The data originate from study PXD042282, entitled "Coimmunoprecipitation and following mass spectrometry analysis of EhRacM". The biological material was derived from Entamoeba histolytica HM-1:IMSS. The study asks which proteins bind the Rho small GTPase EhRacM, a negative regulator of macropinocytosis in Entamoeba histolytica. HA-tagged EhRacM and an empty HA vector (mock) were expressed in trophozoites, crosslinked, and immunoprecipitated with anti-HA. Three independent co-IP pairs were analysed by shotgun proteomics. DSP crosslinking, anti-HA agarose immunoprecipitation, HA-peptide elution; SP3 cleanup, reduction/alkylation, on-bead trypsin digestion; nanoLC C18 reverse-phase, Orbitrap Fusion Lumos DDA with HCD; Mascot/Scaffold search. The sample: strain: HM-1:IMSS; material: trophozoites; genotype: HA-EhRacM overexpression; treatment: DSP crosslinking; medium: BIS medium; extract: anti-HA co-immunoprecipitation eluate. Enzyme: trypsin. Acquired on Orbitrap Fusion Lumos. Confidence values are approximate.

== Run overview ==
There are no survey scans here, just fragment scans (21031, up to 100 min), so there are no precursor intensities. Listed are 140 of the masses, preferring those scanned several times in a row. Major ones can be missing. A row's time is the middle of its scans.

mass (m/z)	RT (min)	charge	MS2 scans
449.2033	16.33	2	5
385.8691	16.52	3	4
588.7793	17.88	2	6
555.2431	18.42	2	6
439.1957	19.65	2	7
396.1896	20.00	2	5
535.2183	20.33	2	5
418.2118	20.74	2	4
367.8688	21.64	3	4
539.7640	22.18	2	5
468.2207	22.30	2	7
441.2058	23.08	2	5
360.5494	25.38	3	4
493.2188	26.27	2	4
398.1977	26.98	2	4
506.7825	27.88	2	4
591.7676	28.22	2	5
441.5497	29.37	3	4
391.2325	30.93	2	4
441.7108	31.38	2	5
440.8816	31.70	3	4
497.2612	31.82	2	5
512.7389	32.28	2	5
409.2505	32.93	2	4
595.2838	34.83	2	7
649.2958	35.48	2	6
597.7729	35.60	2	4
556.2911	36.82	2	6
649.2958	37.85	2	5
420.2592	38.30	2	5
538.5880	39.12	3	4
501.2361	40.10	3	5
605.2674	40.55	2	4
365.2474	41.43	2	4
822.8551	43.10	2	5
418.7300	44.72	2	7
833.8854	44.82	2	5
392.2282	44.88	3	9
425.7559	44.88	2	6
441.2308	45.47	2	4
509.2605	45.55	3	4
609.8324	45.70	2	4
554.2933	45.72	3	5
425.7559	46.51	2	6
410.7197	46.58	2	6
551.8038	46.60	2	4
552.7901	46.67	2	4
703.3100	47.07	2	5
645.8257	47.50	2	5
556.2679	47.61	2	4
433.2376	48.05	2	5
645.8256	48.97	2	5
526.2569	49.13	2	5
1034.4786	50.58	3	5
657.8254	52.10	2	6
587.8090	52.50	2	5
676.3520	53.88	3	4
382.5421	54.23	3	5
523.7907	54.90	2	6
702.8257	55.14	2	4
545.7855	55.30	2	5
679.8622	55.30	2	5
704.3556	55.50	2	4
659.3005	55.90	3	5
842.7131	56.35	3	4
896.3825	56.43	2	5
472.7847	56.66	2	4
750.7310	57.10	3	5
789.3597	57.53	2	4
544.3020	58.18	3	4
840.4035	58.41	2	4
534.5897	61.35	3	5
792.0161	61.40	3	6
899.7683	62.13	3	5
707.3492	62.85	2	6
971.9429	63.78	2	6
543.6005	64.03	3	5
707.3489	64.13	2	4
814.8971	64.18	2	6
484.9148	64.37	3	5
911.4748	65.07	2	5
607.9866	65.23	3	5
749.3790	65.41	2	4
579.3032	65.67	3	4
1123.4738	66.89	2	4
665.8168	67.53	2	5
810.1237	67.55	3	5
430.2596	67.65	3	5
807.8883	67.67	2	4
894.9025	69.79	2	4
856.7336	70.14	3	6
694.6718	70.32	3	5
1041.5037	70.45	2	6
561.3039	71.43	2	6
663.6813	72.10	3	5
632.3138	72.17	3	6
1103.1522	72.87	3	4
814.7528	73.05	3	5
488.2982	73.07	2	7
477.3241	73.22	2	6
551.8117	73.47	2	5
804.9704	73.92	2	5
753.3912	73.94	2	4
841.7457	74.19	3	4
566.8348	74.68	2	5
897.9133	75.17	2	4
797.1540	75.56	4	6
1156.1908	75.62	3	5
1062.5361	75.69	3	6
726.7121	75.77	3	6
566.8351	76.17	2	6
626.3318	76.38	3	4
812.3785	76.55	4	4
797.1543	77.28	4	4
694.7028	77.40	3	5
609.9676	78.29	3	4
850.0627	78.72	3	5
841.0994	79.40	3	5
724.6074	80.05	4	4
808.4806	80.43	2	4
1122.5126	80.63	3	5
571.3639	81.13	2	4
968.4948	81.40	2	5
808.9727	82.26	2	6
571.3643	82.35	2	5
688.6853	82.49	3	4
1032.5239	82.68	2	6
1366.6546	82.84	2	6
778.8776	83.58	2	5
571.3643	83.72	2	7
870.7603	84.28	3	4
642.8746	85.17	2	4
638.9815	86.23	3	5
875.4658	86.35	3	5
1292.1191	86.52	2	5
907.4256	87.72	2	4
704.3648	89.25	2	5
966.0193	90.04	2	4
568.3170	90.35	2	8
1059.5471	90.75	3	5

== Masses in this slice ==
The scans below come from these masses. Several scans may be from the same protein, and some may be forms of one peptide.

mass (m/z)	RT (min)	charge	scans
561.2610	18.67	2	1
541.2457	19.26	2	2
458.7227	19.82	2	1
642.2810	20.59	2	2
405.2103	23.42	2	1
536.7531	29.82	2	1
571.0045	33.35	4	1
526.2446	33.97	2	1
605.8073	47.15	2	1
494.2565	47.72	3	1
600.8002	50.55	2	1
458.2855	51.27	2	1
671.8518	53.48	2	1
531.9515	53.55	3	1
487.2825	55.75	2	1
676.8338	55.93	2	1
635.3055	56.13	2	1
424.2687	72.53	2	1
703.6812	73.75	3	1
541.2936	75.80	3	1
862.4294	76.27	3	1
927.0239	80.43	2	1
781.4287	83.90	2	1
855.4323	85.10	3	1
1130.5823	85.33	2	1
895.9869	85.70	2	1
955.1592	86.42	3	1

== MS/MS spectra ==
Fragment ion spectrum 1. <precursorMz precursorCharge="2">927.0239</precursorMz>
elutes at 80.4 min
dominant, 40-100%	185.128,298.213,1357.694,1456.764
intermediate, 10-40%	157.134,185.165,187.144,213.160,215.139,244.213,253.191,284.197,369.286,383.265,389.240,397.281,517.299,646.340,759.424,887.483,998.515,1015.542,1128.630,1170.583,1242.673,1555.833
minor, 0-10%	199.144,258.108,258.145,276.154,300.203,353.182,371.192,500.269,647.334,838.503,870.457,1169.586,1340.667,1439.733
Peak annotations:
- 276.154: y2 +EK
- 389.240: y3 +L
- 517.299: y4 +Q
- 646.340: y5 +E
- 759.424: y6 +L
- 887.483: y7 +Q
- 1015.542: y8 +Q
- 1128.630: y9 +L
- 1242.673: y10 +N
- 1357.694: y11 +D
- 1456.764: y12 +V
- 1555.833: y13 +V
- 185.128: b2 +IA
- 298.213: b3 +L
- 397.281: b4 +V
- 838.503: b8
- 258.145: y2-H2O
- 500.269: y4-NH3
- 870.457: y7-NH3
- 998.515: y8-NH3
- 1340.667: y11-NH3
- 1439.733: y12-NH3
- 157.134: a2
- 369.286: a4
- 185.165: int(LV-CO)
- 199.144: int(VV)
- 213.160: int(LV)
- 258.108: int(EQ)
- 284.197: int(ALV)
- 353.182: int(QLE-H2O)
- 371.192: int(QLE)
- 383.265: int(ALVV)
Candidate: IALVVDNLQQLEQLEK
Est. probability: 0.99
Protein: peptidyl-tRNA hydrolase (EHI_098230, C4LXA6)

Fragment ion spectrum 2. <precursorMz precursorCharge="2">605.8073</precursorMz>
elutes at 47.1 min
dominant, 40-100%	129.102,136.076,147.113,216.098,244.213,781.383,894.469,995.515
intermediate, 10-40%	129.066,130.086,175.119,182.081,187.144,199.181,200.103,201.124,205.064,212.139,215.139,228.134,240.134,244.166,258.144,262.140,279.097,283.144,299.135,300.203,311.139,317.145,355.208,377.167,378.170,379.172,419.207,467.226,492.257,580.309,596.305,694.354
Peak annotations:
- 175.119: y1 +R
- 467.226: y3 +YE
- 580.309: y4 +I
- 694.354: y5 +N
- 781.383: y6 +S
- 894.469: y7 +L
- 995.515: y8 +T
- 216.098: b2 +TN
- 317.145: b3 +T
- 299.135: b3-H2O
- 136.076: imm(Y)
Candidate: TNTLSNIYER
Est. probability: 0.99
Protein: Uncharacterized protein (EHI_036600, B1N497)

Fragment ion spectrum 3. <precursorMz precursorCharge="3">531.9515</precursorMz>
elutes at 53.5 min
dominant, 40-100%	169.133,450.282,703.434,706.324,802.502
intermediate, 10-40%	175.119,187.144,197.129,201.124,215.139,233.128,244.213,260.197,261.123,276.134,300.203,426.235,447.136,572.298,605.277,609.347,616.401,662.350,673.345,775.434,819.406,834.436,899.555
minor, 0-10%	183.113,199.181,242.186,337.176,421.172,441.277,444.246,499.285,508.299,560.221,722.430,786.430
Peak annotations:
- 260.197: y2 +IK
- 605.277: y5 +DDD
- 706.324: y6 +T
- 819.406: y7 +I
- 242.186: b2 +LK
- 662.350: b5 +QYE
- 775.434: b6 +I
Candidate: LKQYEIITDDDIK
Est. probability: 0.99
Protein: Uncharacterized protein (EHI_197320, C4LVE8)
Looks chimeric with: YPVSGVTVLK (2+), giving b2 261.123, y6 616.401, y7 703.434, y8 802.502, y9 899.555

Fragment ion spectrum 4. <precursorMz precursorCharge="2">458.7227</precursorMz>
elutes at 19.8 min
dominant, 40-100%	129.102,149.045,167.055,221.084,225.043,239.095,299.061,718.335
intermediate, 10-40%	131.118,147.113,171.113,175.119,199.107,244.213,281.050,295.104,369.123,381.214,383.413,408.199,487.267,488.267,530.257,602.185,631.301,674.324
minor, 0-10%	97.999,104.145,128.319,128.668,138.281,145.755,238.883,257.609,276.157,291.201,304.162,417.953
Peak annotations:
- 175.119: y1 +R
- 304.162: y2 +E
- 530.257: y4 +PE
- 631.301: y5 +T
- 718.335: y6 +S
- 408.199: y7^2+ +P
- 199.107: b2 +TP
- 171.113: a2
Candidate: TPSTPEER
Est. probability: 0.99
Protein: Uncharacterized protein (EHI_177190, C4LY33)

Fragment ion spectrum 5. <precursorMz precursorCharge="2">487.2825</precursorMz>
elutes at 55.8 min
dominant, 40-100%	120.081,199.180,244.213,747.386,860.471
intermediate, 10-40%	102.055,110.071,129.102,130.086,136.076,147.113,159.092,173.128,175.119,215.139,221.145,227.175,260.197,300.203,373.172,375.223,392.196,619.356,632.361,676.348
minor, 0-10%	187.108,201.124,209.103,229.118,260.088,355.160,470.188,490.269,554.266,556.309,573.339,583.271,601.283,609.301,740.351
Peak annotations:
- 147.113: y1 +K
- 260.197: y2 +L
- 375.223: y3 +D
- 632.361: y6 +GSI
- 747.386: y7 +D
- 860.471: y8 +L
- 227.175: b2 +IL
- 129.102: y1-H2O
- 130.086: y1-NH3
- 199.180: a2
- 173.128: int(SI-CO)
- 201.124: int(SI)
- 229.118: int(LD)
- 260.088: int(DGS)
- 373.172: int(LDGS)
Candidate: ILDGSIDLK
Est. probability: 0.99
Protein: Uncharacterized protein (EHI_177190, C4LY33)

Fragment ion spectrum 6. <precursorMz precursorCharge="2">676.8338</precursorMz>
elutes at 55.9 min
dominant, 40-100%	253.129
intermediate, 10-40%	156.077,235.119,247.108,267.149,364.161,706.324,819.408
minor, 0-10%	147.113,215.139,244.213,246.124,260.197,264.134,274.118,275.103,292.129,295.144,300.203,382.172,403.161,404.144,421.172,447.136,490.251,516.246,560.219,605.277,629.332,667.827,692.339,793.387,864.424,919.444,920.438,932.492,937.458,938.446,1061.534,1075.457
Relative to scan 3, the neutral mass is about 241.18 Da lighter. Recurring here: that scan's y2, y5, y6 and y7. Shifted by that mass: scan 3's b5 to 421.172 (b3 here).
Peak annotations:
- 147.113: y1 +K
- 260.197: y2 +I
- 490.251: y4 +DD
- 605.277: y5 +D
- 706.324: y6 +T
- 819.408: y7 +I
- 932.492: y8 +I
- 1061.534: y9 +E
- 292.129: b2 +QY
- 421.172: b3 +E
- 274.118: b2-H2O
- 275.103: b2-NH3
- 403.161: b3-H2O
- 404.144: b3-NH3
- 516.246: b4-H2O
- 629.332: b5-H2O
- 1075.457: b9-H2O
- 264.134: a2
- 667.827: precursor-H2O^2+
- 447.136: int(TDDD)
Candidate: QYEIITDDDIK
Est. probability: 0.99
Protein: Uncharacterized protein (EHI_197320, C4LVE8)

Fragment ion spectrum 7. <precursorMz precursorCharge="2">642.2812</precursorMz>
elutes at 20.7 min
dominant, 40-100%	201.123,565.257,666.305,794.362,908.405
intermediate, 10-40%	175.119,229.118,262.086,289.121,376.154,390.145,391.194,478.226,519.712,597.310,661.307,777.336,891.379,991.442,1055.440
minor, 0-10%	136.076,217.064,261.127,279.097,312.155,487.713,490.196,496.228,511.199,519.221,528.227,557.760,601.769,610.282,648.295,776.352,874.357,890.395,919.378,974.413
Peak annotations:
- 175.119: y1 +R
- 391.194: y3 +SE
- 478.226: y4 +S
- 565.257: y5 +S
- 666.305: y6 +T
- 794.362: y7 +Q
- 908.405: y8 +N
- 1055.440: y9 +M[Oxidation]
- 528.227: y9^2+
- 229.118: b2 +DI
- 376.154: b3 +M[Oxidation]
- 490.196: b4 +N
- 648.295: y6-H2O
- 776.352: y7-H2O
- 777.336: y7-NH3
- 890.395: y8-H2O
- 891.379: y8-NH3
- 991.442: y9-CH4SO
- 496.228: y9-CH4SO^2+
- 519.221: y9-H2O^2+
- 519.712: y9-NH3^2+
- 312.155: b3-CH4SO
- 201.123: a2
- 610.282: precursor-CH4SO^2+
- 261.127: int(IM[Oxidation])
- 262.086: int(M[Oxidation]N)
- 390.145: int(M[Oxidation]NQ)
Candidate: DIM[Oxidation]NQTSSSER
Est. probability: 0.99
Protein: Uncharacterized protein (EHI_177190, C4LY33)

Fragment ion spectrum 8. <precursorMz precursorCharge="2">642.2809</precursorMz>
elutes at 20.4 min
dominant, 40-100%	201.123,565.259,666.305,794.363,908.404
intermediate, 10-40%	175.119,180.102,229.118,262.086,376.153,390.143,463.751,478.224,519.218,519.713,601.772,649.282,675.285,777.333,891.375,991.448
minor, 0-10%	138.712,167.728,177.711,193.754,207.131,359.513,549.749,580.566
The same precursor as scan 7 and at about the same time. Shared peaks include scan 7's b2, b3, y1, y4, y5, y6, y7 and y8.
Peak annotations:
- 175.119: y1 +R
- 478.224: y4 +SSE
- 565.259: y5 +S
- 666.305: y6 +T
- 794.363: y7 +Q
- 908.404: y8 +N
- 229.118: b2 +DI
- 376.153: b3 +M[Oxidation]
- 649.282: y6-NH3
- 777.333: y7-NH3
- 891.375: y8-NH3
- 991.448: y9-CH4SO
- 519.218: y9-H2O^2+
- 519.713: y9-NH3^2+
- 201.123: a2
- 262.086: int(M[Oxidation]N)
- 390.143: int(M[Oxidation]NQ)
Candidate: DIM[Oxidation]NQTSSSER
Est. probability: 0.99
Protein: Uncharacterized protein (EHI_177190, C4LY33)

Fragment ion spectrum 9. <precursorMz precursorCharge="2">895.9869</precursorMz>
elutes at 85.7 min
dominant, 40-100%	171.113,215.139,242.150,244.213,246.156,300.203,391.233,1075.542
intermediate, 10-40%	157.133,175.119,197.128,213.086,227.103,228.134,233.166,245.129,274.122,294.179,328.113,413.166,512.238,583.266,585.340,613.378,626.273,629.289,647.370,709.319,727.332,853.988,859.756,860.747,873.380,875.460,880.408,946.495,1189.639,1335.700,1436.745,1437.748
Peak annotations:
- 294.179: y2 +FK
- 391.233: y3 +P
- 875.460: y7
- 946.495: y8 +A
- 1075.542: y9 +E
- 1335.700: y11 +FL
- 1436.745: y12 +T
- 171.113: b2 +GL
- 242.150: b3 +A
- 585.340: b6-H2O
- 1437.748: y12 isotope
Candidate: GLALTFLEANQELPFK
Est. probability: 0.99
Protein: RNA helicase (EHI_082600, C4M6A9)

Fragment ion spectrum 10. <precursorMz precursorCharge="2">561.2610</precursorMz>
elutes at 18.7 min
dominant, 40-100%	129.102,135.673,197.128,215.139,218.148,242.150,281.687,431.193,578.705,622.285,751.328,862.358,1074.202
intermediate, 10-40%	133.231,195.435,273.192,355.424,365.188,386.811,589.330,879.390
Peak annotations:
- 218.148: y2 +AK
- 365.188: y3 +M[Oxidation]
- 622.285: y5 +QE
- 751.328: y6 +E
- 879.390: y7 +Q
- 129.102: y1-H2O
- 862.358: y7-NH3
- 431.193: y7-H2O^2+
- 215.139: a2
- 242.150: int(IQ)
Candidate: EIQEQEM[Oxidation]AK
Est. probability: 0.99
Protein: Uncharacterized protein (EHI_177190, C4LY33)

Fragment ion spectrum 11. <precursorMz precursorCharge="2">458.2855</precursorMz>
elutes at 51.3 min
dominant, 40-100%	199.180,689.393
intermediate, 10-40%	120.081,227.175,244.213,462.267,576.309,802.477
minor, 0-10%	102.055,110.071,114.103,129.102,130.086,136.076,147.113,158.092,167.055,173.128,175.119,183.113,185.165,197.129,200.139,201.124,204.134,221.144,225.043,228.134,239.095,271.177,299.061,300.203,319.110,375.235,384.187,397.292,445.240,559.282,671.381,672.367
Peak annotations:
- 175.119: y1 +R
- 375.235: y3 +SL
- 462.267: y4 +S
- 576.309: y5 +N
- 689.393: y6 +L
- 802.477: y7 +I
- 227.175: b2 +LI
- 158.092: y1-NH3
- 271.177: y2-NH3
- 445.240: y4-NH3
- 559.282: y5-NH3
- 671.381: y6-H2O
- 672.367: y6-NH3
- 199.180: a2
- 173.128: int(SL-CO)
- 183.113: int(SL-H2O)
- 200.139: int(LN-CO)
- 201.124: int(SL)
- 228.134: int(LN)
Candidate: LILNSSLR
Est. probability: 0.99
Protein: Uncharacterized protein (EHI_197320, C4LVE8)

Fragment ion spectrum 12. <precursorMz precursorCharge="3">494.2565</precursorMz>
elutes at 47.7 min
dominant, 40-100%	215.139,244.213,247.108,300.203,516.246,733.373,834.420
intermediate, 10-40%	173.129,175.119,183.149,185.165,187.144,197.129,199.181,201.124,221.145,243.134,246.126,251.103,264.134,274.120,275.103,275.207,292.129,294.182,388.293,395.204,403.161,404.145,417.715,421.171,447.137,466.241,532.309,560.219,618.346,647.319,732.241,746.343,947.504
Compared with scan 6, the neutral mass is about 128.09 Da heavier. Recurring here: that scan's b2 and b3. Moved by the same mass: scan 6's y1 to 275.207 (y2 here), y2 to 388.293 (y3 here), y4 to 618.346 (y5 here), y5 to 733.373 (y6 here), y6 to 834.420 (y7 here).
Peak annotations:
- 275.207: y2 +KK
- 388.293: y3 +I
- 618.346: y5 +DD
- 733.373: y6 +D
- 834.420: y7 +T
- 417.715: y7^2+
- 947.504: y8 +I
- 292.129: b2 +QY
- 421.171: b3 +E
- 274.120: b2-H2O
- 275.103: b2-NH3
- 403.161: b3-H2O
- 404.145: b3-NH3
- 516.246: b4-H2O
- 264.134: a2
- 447.137: int(TDDD)
Candidate: QYEIITDDDIKK
Est. probability: 0.99
Protein: Uncharacterized protein (EHI_197320, C4LVE8)

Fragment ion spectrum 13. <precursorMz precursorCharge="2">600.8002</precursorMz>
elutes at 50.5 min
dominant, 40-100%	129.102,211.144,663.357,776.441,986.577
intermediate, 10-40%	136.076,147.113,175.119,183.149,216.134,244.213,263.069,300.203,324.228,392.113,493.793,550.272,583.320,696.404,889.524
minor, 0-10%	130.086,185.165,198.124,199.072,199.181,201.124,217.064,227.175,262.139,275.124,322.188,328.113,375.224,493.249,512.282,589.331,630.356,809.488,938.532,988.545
Peak annotations:
- 147.113: y1 +K
- 262.139: y2 +D
- 375.224: y3 +L
- 512.282: y4 +H
- 583.320: y5 +A
- 696.404: y6 +L
- 809.488: y7 +L
- 938.532: y8 +E
- 263.069: b2 +M[Oxidation]D
- 392.113: b3 +E
- 129.102: y1-H2O
- 130.086: y1-NH3
- 199.072: b2-CH4SO
- 328.113: b3-CH4SO
Candidate: M[Oxidation]DELLAHLDK
Est. probability: 0.90
Protein: Uncharacterized protein (EHI_036600, B1N497)
Looks chimeric with: SKPLIIGGNFR (2+), giving y1 175.119, b2 216.134, y2 322.188, y4 493.249, y5 550.272, y6 663.357, y7 776.441, y8 889.524, y9 986.577

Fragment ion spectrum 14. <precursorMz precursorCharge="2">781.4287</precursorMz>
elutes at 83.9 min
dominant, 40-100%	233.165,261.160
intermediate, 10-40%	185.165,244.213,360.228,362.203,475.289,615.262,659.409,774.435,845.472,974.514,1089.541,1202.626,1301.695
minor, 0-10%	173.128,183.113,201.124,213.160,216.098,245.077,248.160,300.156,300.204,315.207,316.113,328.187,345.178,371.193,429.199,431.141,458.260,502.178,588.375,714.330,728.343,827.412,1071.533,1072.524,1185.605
Peak annotations:
- 248.160: y2 +TK
- 362.203: y3 +N
- 475.289: y4 +L
- 588.375: y5 +I
- 659.409: y6 +A
- 774.435: y7 +D
- 845.472: y8 +A
- 974.514: y9 +E
- 1089.541: y10 +D
- 1202.626: y11 +I
- 1301.695: y12 +V
- 261.160: b2 +FL
- 360.228: b3 +V
- 345.178: y3-NH3
- 458.260: y4-NH3
- 1071.533: y10-H2O
- 1072.524: y10-NH3
- 1185.605: y11-NH3
- 233.165: a2
- 185.165: int(LV-CO)
- 213.160: int(LV)
- 216.098: int(NT)
- 245.077: int(DE)
- 300.156: int(DAI)
- 316.113: int(DEA)
- 328.187: int(VID)
- 371.193: int(ADAI)
- 429.199: int(IDEA)
- 431.141: int(DEAD)
Candidate: FLVIDEADAILNTK
Est. probability: 0.99
Protein: RNA helicase (EHI_082600, C4M6A9)

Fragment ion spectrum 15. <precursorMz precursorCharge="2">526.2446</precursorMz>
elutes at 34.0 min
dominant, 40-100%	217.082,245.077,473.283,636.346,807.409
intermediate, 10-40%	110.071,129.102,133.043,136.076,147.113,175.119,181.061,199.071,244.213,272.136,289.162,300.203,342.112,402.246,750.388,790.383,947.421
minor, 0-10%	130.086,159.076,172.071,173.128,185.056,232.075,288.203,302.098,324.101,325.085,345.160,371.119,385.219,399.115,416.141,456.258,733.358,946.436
Peak annotations:
- 175.119: y1 +R
- 289.162: y2 +N
- 402.246: y3 +L
- 473.283: y4 +A
- 636.346: y5 +Y
- 750.388: y6 +N
- 807.409: y7 +G
- 245.077: b2 +DE
- 302.098: b3 +G
- 416.141: b4 +N
- 272.136: y2-NH3
- 385.219: y3-NH3
- 456.258: y4-NH3
- 733.358: y6-NH3
- 790.383: y7-NH3
- 399.115: b4-NH3
- 217.082: a2
- 172.071: int(GN)
- 136.076: imm(Y)
Candidate: DEGNYALNR
Est. probability: 0.99
Protein: Uncharacterized protein (EHI_197320, C4LVE8)

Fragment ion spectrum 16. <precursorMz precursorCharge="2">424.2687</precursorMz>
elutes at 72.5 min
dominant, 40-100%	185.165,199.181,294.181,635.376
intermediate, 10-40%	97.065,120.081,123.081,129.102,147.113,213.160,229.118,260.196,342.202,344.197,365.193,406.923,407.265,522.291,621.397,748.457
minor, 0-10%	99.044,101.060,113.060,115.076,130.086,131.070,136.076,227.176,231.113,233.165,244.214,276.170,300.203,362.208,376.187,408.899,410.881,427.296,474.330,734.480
Peak annotations:
- 147.113: y1 +K
- 294.181: y2 +F
- 407.265: y3 +I
- 522.291: y4 +D
- 635.376: y5 +L
- 748.457: y6 +I
- 213.160: b2 +VI
- 129.102: y1-H2O
- 130.086: y1-NH3
- 276.170: y2-H2O
- 185.165: a2
- 199.181: int(IL-CO)
- 227.176: int(IL)
- 229.118: int(LD)
- 342.202: int(ILD)
- 376.187: int(DIF)
- 120.081: imm(F)
Candidate: VILDIFK
Est. probability: 0.99
Protein: RNA helicase (EHI_082600, C4M6A9)

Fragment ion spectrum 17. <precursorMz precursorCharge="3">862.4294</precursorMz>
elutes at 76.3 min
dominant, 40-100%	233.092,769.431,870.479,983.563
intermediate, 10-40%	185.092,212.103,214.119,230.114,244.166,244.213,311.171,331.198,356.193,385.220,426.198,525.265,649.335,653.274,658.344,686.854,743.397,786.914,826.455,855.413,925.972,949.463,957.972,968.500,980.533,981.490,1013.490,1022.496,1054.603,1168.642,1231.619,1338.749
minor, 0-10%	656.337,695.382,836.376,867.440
Peak annotations:
- 867.440: y7
- 980.533: y8 +L
- 1231.619: y10 +NH
- 957.972: y16^2+
- 1022.496: y17^2+ +E
- 230.114: b2 +QT
- 925.972: y16-CH4SO^2+
- 949.463: y16-NH3^2+
- 1013.490: y17-H2O^2+
- 212.103: b2-H2O
- 311.171: b3-H2O
- 426.198: b4-NH3
- 525.265: b5-NH3
Candidate: QTVNVEPTEENINHLVEM[Oxidation]GFLR
Est. probability: 0.90
Protein: UV excision repair protein RAD23 (EHI_001400, C4MAR5)
Looks chimeric with: TTDYNQLINSVGINAITPQQIQR (3+), giving y6 769.431, b7 836.376, y7 870.479, y8 983.563, y9 1054.603, y10 1168.642, y12 1338.749

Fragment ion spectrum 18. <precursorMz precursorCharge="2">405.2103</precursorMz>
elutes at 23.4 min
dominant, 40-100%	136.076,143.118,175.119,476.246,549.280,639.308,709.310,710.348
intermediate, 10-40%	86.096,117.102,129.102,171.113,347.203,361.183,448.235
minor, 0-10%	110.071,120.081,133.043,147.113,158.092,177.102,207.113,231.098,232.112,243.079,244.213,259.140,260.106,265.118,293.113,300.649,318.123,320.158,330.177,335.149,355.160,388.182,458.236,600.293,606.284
Peak annotations:
- 175.119: y1 +R
- 347.203: y3 +AT
- 476.246: y4 +E
- 639.308: y5 +Y
- 320.158: y5^2+
- 710.348: y6 +A
- 171.113: b2 +VA
- 158.092: y1-NH3
- 259.140: y2-NH3
- 330.177: y3-NH3
- 458.236: y4-H2O
- 143.118: a2
- 265.118: int(YE-CO)
- 293.113: int(YE)
- 136.076: imm(Y)
Candidate: VAYEATR
Est. probability: 0.99
Protein: Uncharacterized protein (EHI_197320, C4LVE8)

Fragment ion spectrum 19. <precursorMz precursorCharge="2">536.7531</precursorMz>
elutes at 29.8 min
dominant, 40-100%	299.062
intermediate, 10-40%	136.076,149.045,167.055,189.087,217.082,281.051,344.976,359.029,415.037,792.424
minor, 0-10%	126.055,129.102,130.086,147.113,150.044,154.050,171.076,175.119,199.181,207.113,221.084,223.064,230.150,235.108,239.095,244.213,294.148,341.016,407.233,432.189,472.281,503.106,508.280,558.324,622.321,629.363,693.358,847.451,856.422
Peak annotations:
- 147.113: y1 +K
- 294.148: y2 +M[Oxidation]
- 407.233: y3 +I
- 508.280: y4 +T
- 622.321: y5 +N
- 693.358: y6 +A
- 856.422: y7 +Y
- 217.082: b2 +SE
- 129.102: y1-H2O
- 130.086: y1-NH3
- 230.150: y2-CH4SO
- 558.324: y5-CH4SO
- 629.363: y6-CH4SO
- 792.424: y7-CH4SO
- 189.087: a2
- 136.076: imm(Y)
Candidate: SEYANTIM[Oxidation]K
Est. probability: 0.99
Protein: Uncharacterized protein (EHI_197320, C4LVE8)

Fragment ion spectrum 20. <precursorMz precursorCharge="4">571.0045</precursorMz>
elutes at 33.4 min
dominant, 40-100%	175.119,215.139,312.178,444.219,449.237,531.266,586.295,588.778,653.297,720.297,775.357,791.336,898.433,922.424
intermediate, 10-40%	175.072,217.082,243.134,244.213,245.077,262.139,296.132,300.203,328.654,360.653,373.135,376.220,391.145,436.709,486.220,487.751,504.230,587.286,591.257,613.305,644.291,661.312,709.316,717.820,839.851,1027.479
Peak annotations:
- 175.119: y1 +R
- 312.178: y2 +H
- 449.237: y3 +H
- 586.295: y4 +H
- 487.751: y8^2+
- 531.266: y9^2+ +S
- 588.778: y10^2+ +D
- 653.297: y11^2+ +E
- 717.820: y12^2+ +E
- 839.851: y14^2+ +DE
- 175.072: b2 +SS
- 391.145: b4 +DT
- 504.230: b5 +L
- 644.291: y11-H2O^2+
- 373.135: b4-H2O
- 486.220: b5-H2O
- 215.139: int(TL)
- 217.082: int(DT)
- 245.077: int(DE)
Candidate: SSDTLVDEEEDSSTTVHHHR
Est. probability: 0.99
Protein: Uncharacterized protein (EHI_177190, C4LY33)
Looks chimeric with: RSEAM[Oxidation]EAFNNGEVDK (3+), giving y2 262.139, b4 444.219, b5 591.257, y6 661.312, b6 720.297, y7 775.357, b7 791.336, y8 922.424

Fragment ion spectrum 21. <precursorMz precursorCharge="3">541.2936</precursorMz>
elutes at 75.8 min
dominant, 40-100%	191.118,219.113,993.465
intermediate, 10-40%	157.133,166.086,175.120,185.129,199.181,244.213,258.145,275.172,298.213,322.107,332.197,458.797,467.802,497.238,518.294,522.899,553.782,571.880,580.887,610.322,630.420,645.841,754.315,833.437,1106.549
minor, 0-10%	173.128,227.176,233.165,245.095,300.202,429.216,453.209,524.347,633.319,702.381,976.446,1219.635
Peak annotations:
- 275.172: y2 +QK
- 518.294: y4 +KD
- 633.319: y5 +D
- 833.437: y7 +SL
- 993.465: y8 +C[Carbamidomethyl]
- 497.238: y8^2+
- 1106.549: y9 +L
- 553.782: y9^2+
- 1219.635: y10 +L
- 610.322: y10^2+
- 645.841: y11^2+ +A
- 702.381: y12^2+ +L
- 219.113: b2 +AF
- 332.197: b3 +L
- 258.145: y2-NH3
- 976.446: y8-NH3
- 191.118: a2
- 157.133: int(LA-CO)
- 185.129: int(LA)
- 199.181: int(LL-CO)
- 227.176: int(LL)
- 298.213: int(LAL)
Candidate: AFLALLC[Carbamidomethyl]SLDKDQK
Est. probability: 0.99
Protein: Uncharacterized protein (EHI_177190, C4LY33)

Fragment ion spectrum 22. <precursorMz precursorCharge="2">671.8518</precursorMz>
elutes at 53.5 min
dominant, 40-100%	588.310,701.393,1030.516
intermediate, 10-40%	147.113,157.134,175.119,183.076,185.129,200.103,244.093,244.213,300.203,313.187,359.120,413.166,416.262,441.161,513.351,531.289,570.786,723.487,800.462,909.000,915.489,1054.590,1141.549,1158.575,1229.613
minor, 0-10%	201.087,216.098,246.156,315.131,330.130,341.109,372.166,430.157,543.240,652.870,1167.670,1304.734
Peak annotations:
- 175.119: y1 +R
- 246.156: y2 +A
- 416.262: y4 +AV
- 531.289: y5 +D
- 588.310: y6 +G
- 701.393: y7 +L
- 800.462: y8 +V
- 915.489: y9 +D
- 1030.516: y10 +D
- 1158.575: y11 +Q
- 1229.613: y12 +A
- 185.129: b2 +LA
- 313.187: b3 +Q
- 543.240: b5 +DD
- 1141.549: y11-NH3
- 570.786: y11-H2O^2+
- 157.134: a2
- 216.098: int(QD-CO)
- 244.093: int(QD)
- 315.131: int(AQD)
- 330.130: int(DDV)
- 359.120: int(QDD)
- 430.157: int(AQDD)
Candidate: LAQDDVLGDAVAR
Est. probability: 0.99
Protein: Uncharacterized protein (EHI_177190, C4LY33)
Looks chimeric with: AQAELAQHIESDPLPLRK (3+), giving y1 147.113, b2 200.103, y4 513.351, y6 723.487, y9 1054.590, y10 1167.670, y11 1304.734

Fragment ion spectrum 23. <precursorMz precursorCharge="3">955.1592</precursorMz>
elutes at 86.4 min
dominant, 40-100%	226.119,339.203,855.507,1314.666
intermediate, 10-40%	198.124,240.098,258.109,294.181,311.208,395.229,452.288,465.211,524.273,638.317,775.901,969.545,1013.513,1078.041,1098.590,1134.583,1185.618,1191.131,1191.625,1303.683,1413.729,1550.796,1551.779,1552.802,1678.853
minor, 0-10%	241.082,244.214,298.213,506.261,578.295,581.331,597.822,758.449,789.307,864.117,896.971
Peak annotations:
- 758.449: y7
- 855.507: y8 +P
- 969.545: y9 +N
- 1098.590: y10 +E
- 1314.666: y12 +ES
- 1413.729: y13 +V
- 1550.796: y14 +H
- 775.901: y14^2+
- 1013.513: y18^2+
- 1078.041: y19^2+ +E
- 1134.583: y20^2+ +I
- 1191.131: y21^2+ +I
- 1303.683: y23^2+ +PQ
- 258.109: b2 +EQ
- 1185.618: b10
- 1678.853: b14
- 240.098: b2-H2O
- 241.082: b2-NH3
- 465.211: b4-H2O
- 578.295: b5-H2O
- 198.124: int(QP-CO)
- 226.119: int(QP)
- 339.203: int(PQI)
- 452.288: int(PQII)
- 581.331: int(PQIIE)
- 1191.625: y21^2+ isotope
Candidate: EQPQIIESFIQHVESENPSAAQLIR
Est. probability: 0.99
Protein: UV excision repair protein RAD23 (EHI_001400, C4MAR5)

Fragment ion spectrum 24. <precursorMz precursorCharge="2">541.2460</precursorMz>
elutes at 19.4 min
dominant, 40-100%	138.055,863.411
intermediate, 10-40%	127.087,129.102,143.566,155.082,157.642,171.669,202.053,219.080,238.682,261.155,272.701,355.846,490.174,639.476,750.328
Peak annotations:
- 261.155: y2 +NK
- 750.328: y7
- 863.411: y8 +I
- 219.080: b2 +AM[Oxidation]
- 129.102: y1-H2O
- 155.082: b2-CH4SO
Candidate: AM[Oxidation]IDSTDANK
Est. probability: 0.90
Protein: Uncharacterized protein (EHI_177190, C4LY33)

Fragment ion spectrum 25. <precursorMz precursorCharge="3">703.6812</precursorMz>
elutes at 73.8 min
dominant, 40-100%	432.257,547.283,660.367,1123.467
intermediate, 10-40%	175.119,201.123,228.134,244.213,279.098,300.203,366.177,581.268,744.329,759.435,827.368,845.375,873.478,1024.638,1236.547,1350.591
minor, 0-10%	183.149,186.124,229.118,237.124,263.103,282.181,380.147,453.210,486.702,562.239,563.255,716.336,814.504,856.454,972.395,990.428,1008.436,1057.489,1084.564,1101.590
Peak annotations:
- 175.119: y1 +R
- 432.257: y4 +GSI
- 547.283: y5 +D
- 660.367: y6 +L
- 759.435: y7 +V
- 873.478: y8 +N
- 1101.590: y10 +DL
- 229.118: b2 +DI
- 366.177: b3 +H
- 453.210: b4 +S
- 581.268: b5 +Q
- 744.329: b6 +Y
- 845.375: b7 +T
- 1008.436: b8 +Y
- 1123.467: b9 +D
- 562.239: b9^2+
- 1236.547: b10 +L
- 1350.591: b11 +N
- 856.454: y8-NH3
- 1084.564: y10-NH3
- 563.255: b5-H2O
- 827.368: b7-H2O
- 990.428: b8-H2O
- 716.336: b12-H2O^2+
- 201.123: a2
- 228.134: int(LN)
- 279.098: int(YD)
- 380.147: int(TYD)
Candidate: DIHSQYTYDLNVLDGSIR
Est. probability: 0.99
Protein: Uncharacterized protein (EHI_177190, C4LY33)

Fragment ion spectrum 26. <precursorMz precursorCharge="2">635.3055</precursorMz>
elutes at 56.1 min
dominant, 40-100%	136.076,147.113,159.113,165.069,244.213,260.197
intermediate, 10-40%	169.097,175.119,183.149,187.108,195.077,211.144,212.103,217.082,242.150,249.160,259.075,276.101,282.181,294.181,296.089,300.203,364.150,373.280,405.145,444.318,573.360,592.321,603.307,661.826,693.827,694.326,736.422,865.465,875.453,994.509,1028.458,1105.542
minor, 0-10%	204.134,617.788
Peak annotations:
- 147.113: y1 +K
- 260.197: y2 +L
- 373.280: y3 +L
- 444.318: y4 +A
- 573.360: y5 +E
- 736.422: y6 +Y
- 865.465: y7 +E
- 994.509: y8 +E
- 276.101: b2 +M[Oxidation]Q
- 405.145: b3 +E
- 1105.542: y9-NH3
- 212.103: b2-CH4SO
- 259.075: b2-NH3
- 603.307: precursor-CH4SO^2+
- 364.150: int(YEA)
- 136.076: imm(Y)
Candidate: M[Oxidation]QEEYEALLK
Est. probability: 0.99
Protein: Uncharacterized protein (EHI_177190, C4LY33)

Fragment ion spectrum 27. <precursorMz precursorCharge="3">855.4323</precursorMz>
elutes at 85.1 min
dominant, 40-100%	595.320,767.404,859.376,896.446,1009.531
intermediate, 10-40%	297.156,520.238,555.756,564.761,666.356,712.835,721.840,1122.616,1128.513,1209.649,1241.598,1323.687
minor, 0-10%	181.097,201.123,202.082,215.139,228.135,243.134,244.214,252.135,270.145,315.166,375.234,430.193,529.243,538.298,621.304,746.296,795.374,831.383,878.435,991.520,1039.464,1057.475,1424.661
Peak annotations:
- 375.234: y3 +TVR
- 538.298: y4 +Y
- 595.320: y5 +G
- 666.356: y6 +A
- 767.404: y7 +T
- 896.446: y8 +E
- 1009.531: y9 +I
- 1122.616: y10 +I
- 1209.649: y11 +S
- 1323.687: y12 +N
- 746.296: b6
- 859.376: b7 +L
- 430.193: b7^2+
- 1057.475: b9 +PT
- 529.243: b9^2+
- 1128.513: b10 +A
- 564.761: b10^2+
- 1241.598: b11 +I
- 621.304: b11^2+
- 721.840: b13^2+ +NS
- 878.435: y8-H2O
- 991.520: y9-H2O
- 795.374: b7-CH4SO
- 1039.464: b9-H2O
- 520.238: b9-H2O^2+
- 555.756: b10-H2O^2+
- 1424.661: b13-H2O
- 712.835: b13-H2O^2+
- 831.383: a7
- 201.123: int(SI)
- 202.082: int(NS)
- 215.139: int(IE-CO)
- 228.135: int(NL)
- 243.134: int(IE)
- 252.135: int(PTA-H2O)
- 270.145: int(PTA)
- 297.156: int(INS-H2O)
- 315.166: int(INS)
Candidate: AEHFM[Oxidation]NLPTAINSIIETAGYTVR
Est. probability: 0.99
Protein: Uncharacterized protein (EHI_197320, C4LVE8)

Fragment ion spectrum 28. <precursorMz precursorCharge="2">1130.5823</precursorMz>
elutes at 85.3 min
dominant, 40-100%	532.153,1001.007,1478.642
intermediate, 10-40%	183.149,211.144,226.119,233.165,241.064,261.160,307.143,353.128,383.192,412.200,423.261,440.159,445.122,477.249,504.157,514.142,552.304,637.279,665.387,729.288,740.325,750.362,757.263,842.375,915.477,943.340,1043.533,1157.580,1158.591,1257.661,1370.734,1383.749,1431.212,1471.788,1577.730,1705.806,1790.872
Peak annotations:
- 423.261: y3 +YLK
- 552.304: y4 +E
- 665.387: y5 +L
- 915.477: y7 +SY
- 1043.533: y8 +Q
- 1157.580: y9 +N
- 261.160: b2 +FL
- 233.165: a2
- 1158.591: y9 isotope
Candidate: FLPLGDM[Oxidation]TLVNQSYLEYLK
Est. probability: 0.90
Protein: Uncharacterized protein (EHI_036600, B1N497)

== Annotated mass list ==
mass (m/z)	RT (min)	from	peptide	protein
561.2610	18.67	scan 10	EIQEQEM[Oxidation]AK	Uncharacterized protein (C4LY33)
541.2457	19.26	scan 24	AM[Oxidation]IDSTDANK	Uncharacterized protein (C4LY33)
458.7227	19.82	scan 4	TPSTPEER	Uncharacterized protein (C4LY33)
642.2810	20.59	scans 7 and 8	DIM[Oxidation]NQTSSSER	Uncharacterized protein (C4LY33)
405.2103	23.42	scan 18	VAYEATR	Uncharacterized protein (C4LVE8)
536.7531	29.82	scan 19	SEYANTIM[Oxidation]K	Uncharacterized protein (C4LVE8)
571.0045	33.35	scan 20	SSDTLVDEEEDSSTTVHHHR	Uncharacterized protein (C4LY33)
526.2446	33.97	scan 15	DEGNYALNR	Uncharacterized protein (C4LVE8)
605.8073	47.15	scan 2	TNTLSNIYER	Uncharacterized protein (B1N497)
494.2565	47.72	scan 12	QYEIITDDDIKK	Uncharacterized protein (C4LVE8)
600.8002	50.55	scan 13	M[Oxidation]DELLAHLDK	Uncharacterized protein (B1N497)
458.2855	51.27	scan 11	LILNSSLR	Uncharacterized protein (C4LVE8)
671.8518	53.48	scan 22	LAQDDVLGDAVAR	Uncharacterized protein (C4LY33)
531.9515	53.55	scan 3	LKQYEIITDDDIK	Uncharacterized protein (C4LVE8)
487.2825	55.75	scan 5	ILDGSIDLK	Uncharacterized protein (C4LY33)
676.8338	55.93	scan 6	QYEIITDDDIK	Uncharacterized protein (C4LVE8)
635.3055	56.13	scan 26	M[Oxidation]QEEYEALLK	Uncharacterized protein (C4LY33)
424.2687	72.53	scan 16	VILDIFK	RNA helicase (C4M6A9)
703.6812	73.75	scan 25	DIHSQYTYDLNVLDGSIR	Uncharacterized protein (C4LY33)
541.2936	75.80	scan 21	AFLALLC[Carbamidomethyl]SLDKDQK	Uncharacterized protein (C4LY33)
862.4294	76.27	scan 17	QTVNVEPTEENINHLVEM[Oxidation]GFLR	UV excision repair protein RAD23 (C4MAR5)
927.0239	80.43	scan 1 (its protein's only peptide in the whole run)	IALVVDNLQQLEQLEK	peptidyl-tRNA hydrolase (C4LXA6) (rests on one peptide)
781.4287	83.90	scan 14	FLVIDEADAILNTK	RNA helicase (C4M6A9)
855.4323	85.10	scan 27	AEHFM[Oxidation]NLPTAINSIIETAGYTVR	Uncharacterized protein (C4LVE8)
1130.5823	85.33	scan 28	FLPLGDM[Oxidation]TLVNQSYLEYLK	Uncharacterized protein (B1N497)
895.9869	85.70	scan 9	GLALTFLEANQELPFK	RNA helicase (C4M6A9)
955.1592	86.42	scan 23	EQPQIIESFIQHVESENPSAAQLIR	UV excision repair protein RAD23 (C4MAR5)

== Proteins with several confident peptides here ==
- Scans 2, 13 and 28: 3 peptides of Uncharacterized protein (EHI_036600, B1N497). These scans cover residues 125-163 of its 173 residues.
- Scans 3, 6, 11, 12, 15, 18, 19 and 27: 8 peptides of Uncharacterized protein (EHI_197320, C4LVE8). These scans cover residues 450-480, 500-506, 516-524 and 545-567 of its 573 residues.
- Scans 4, 5, 7, 8, 10, 20, 21, 22, 24, 25 and 26: 10 peptides of Uncharacterized protein (EHI_177190, C4LY33). These scans cover residues 30-43, 109-127, 129-141, 172-182, 186-194, 215-224, 333-350, 633-652 and 683-690 of its 713 residues.
- Scans 9, 14 and 16: 3 peptides of RNA helicase (EHI_082600, C4M6A9). These scans cover residues 168-181, 260-266 and 385-400 of its 440 residues.
- Scans 17 and 23: 2 peptides of UV excision repair protein RAD23 (EHI_001400, C4MAR5). These scans cover residues 124-145 and 207-231 of its 314 residues.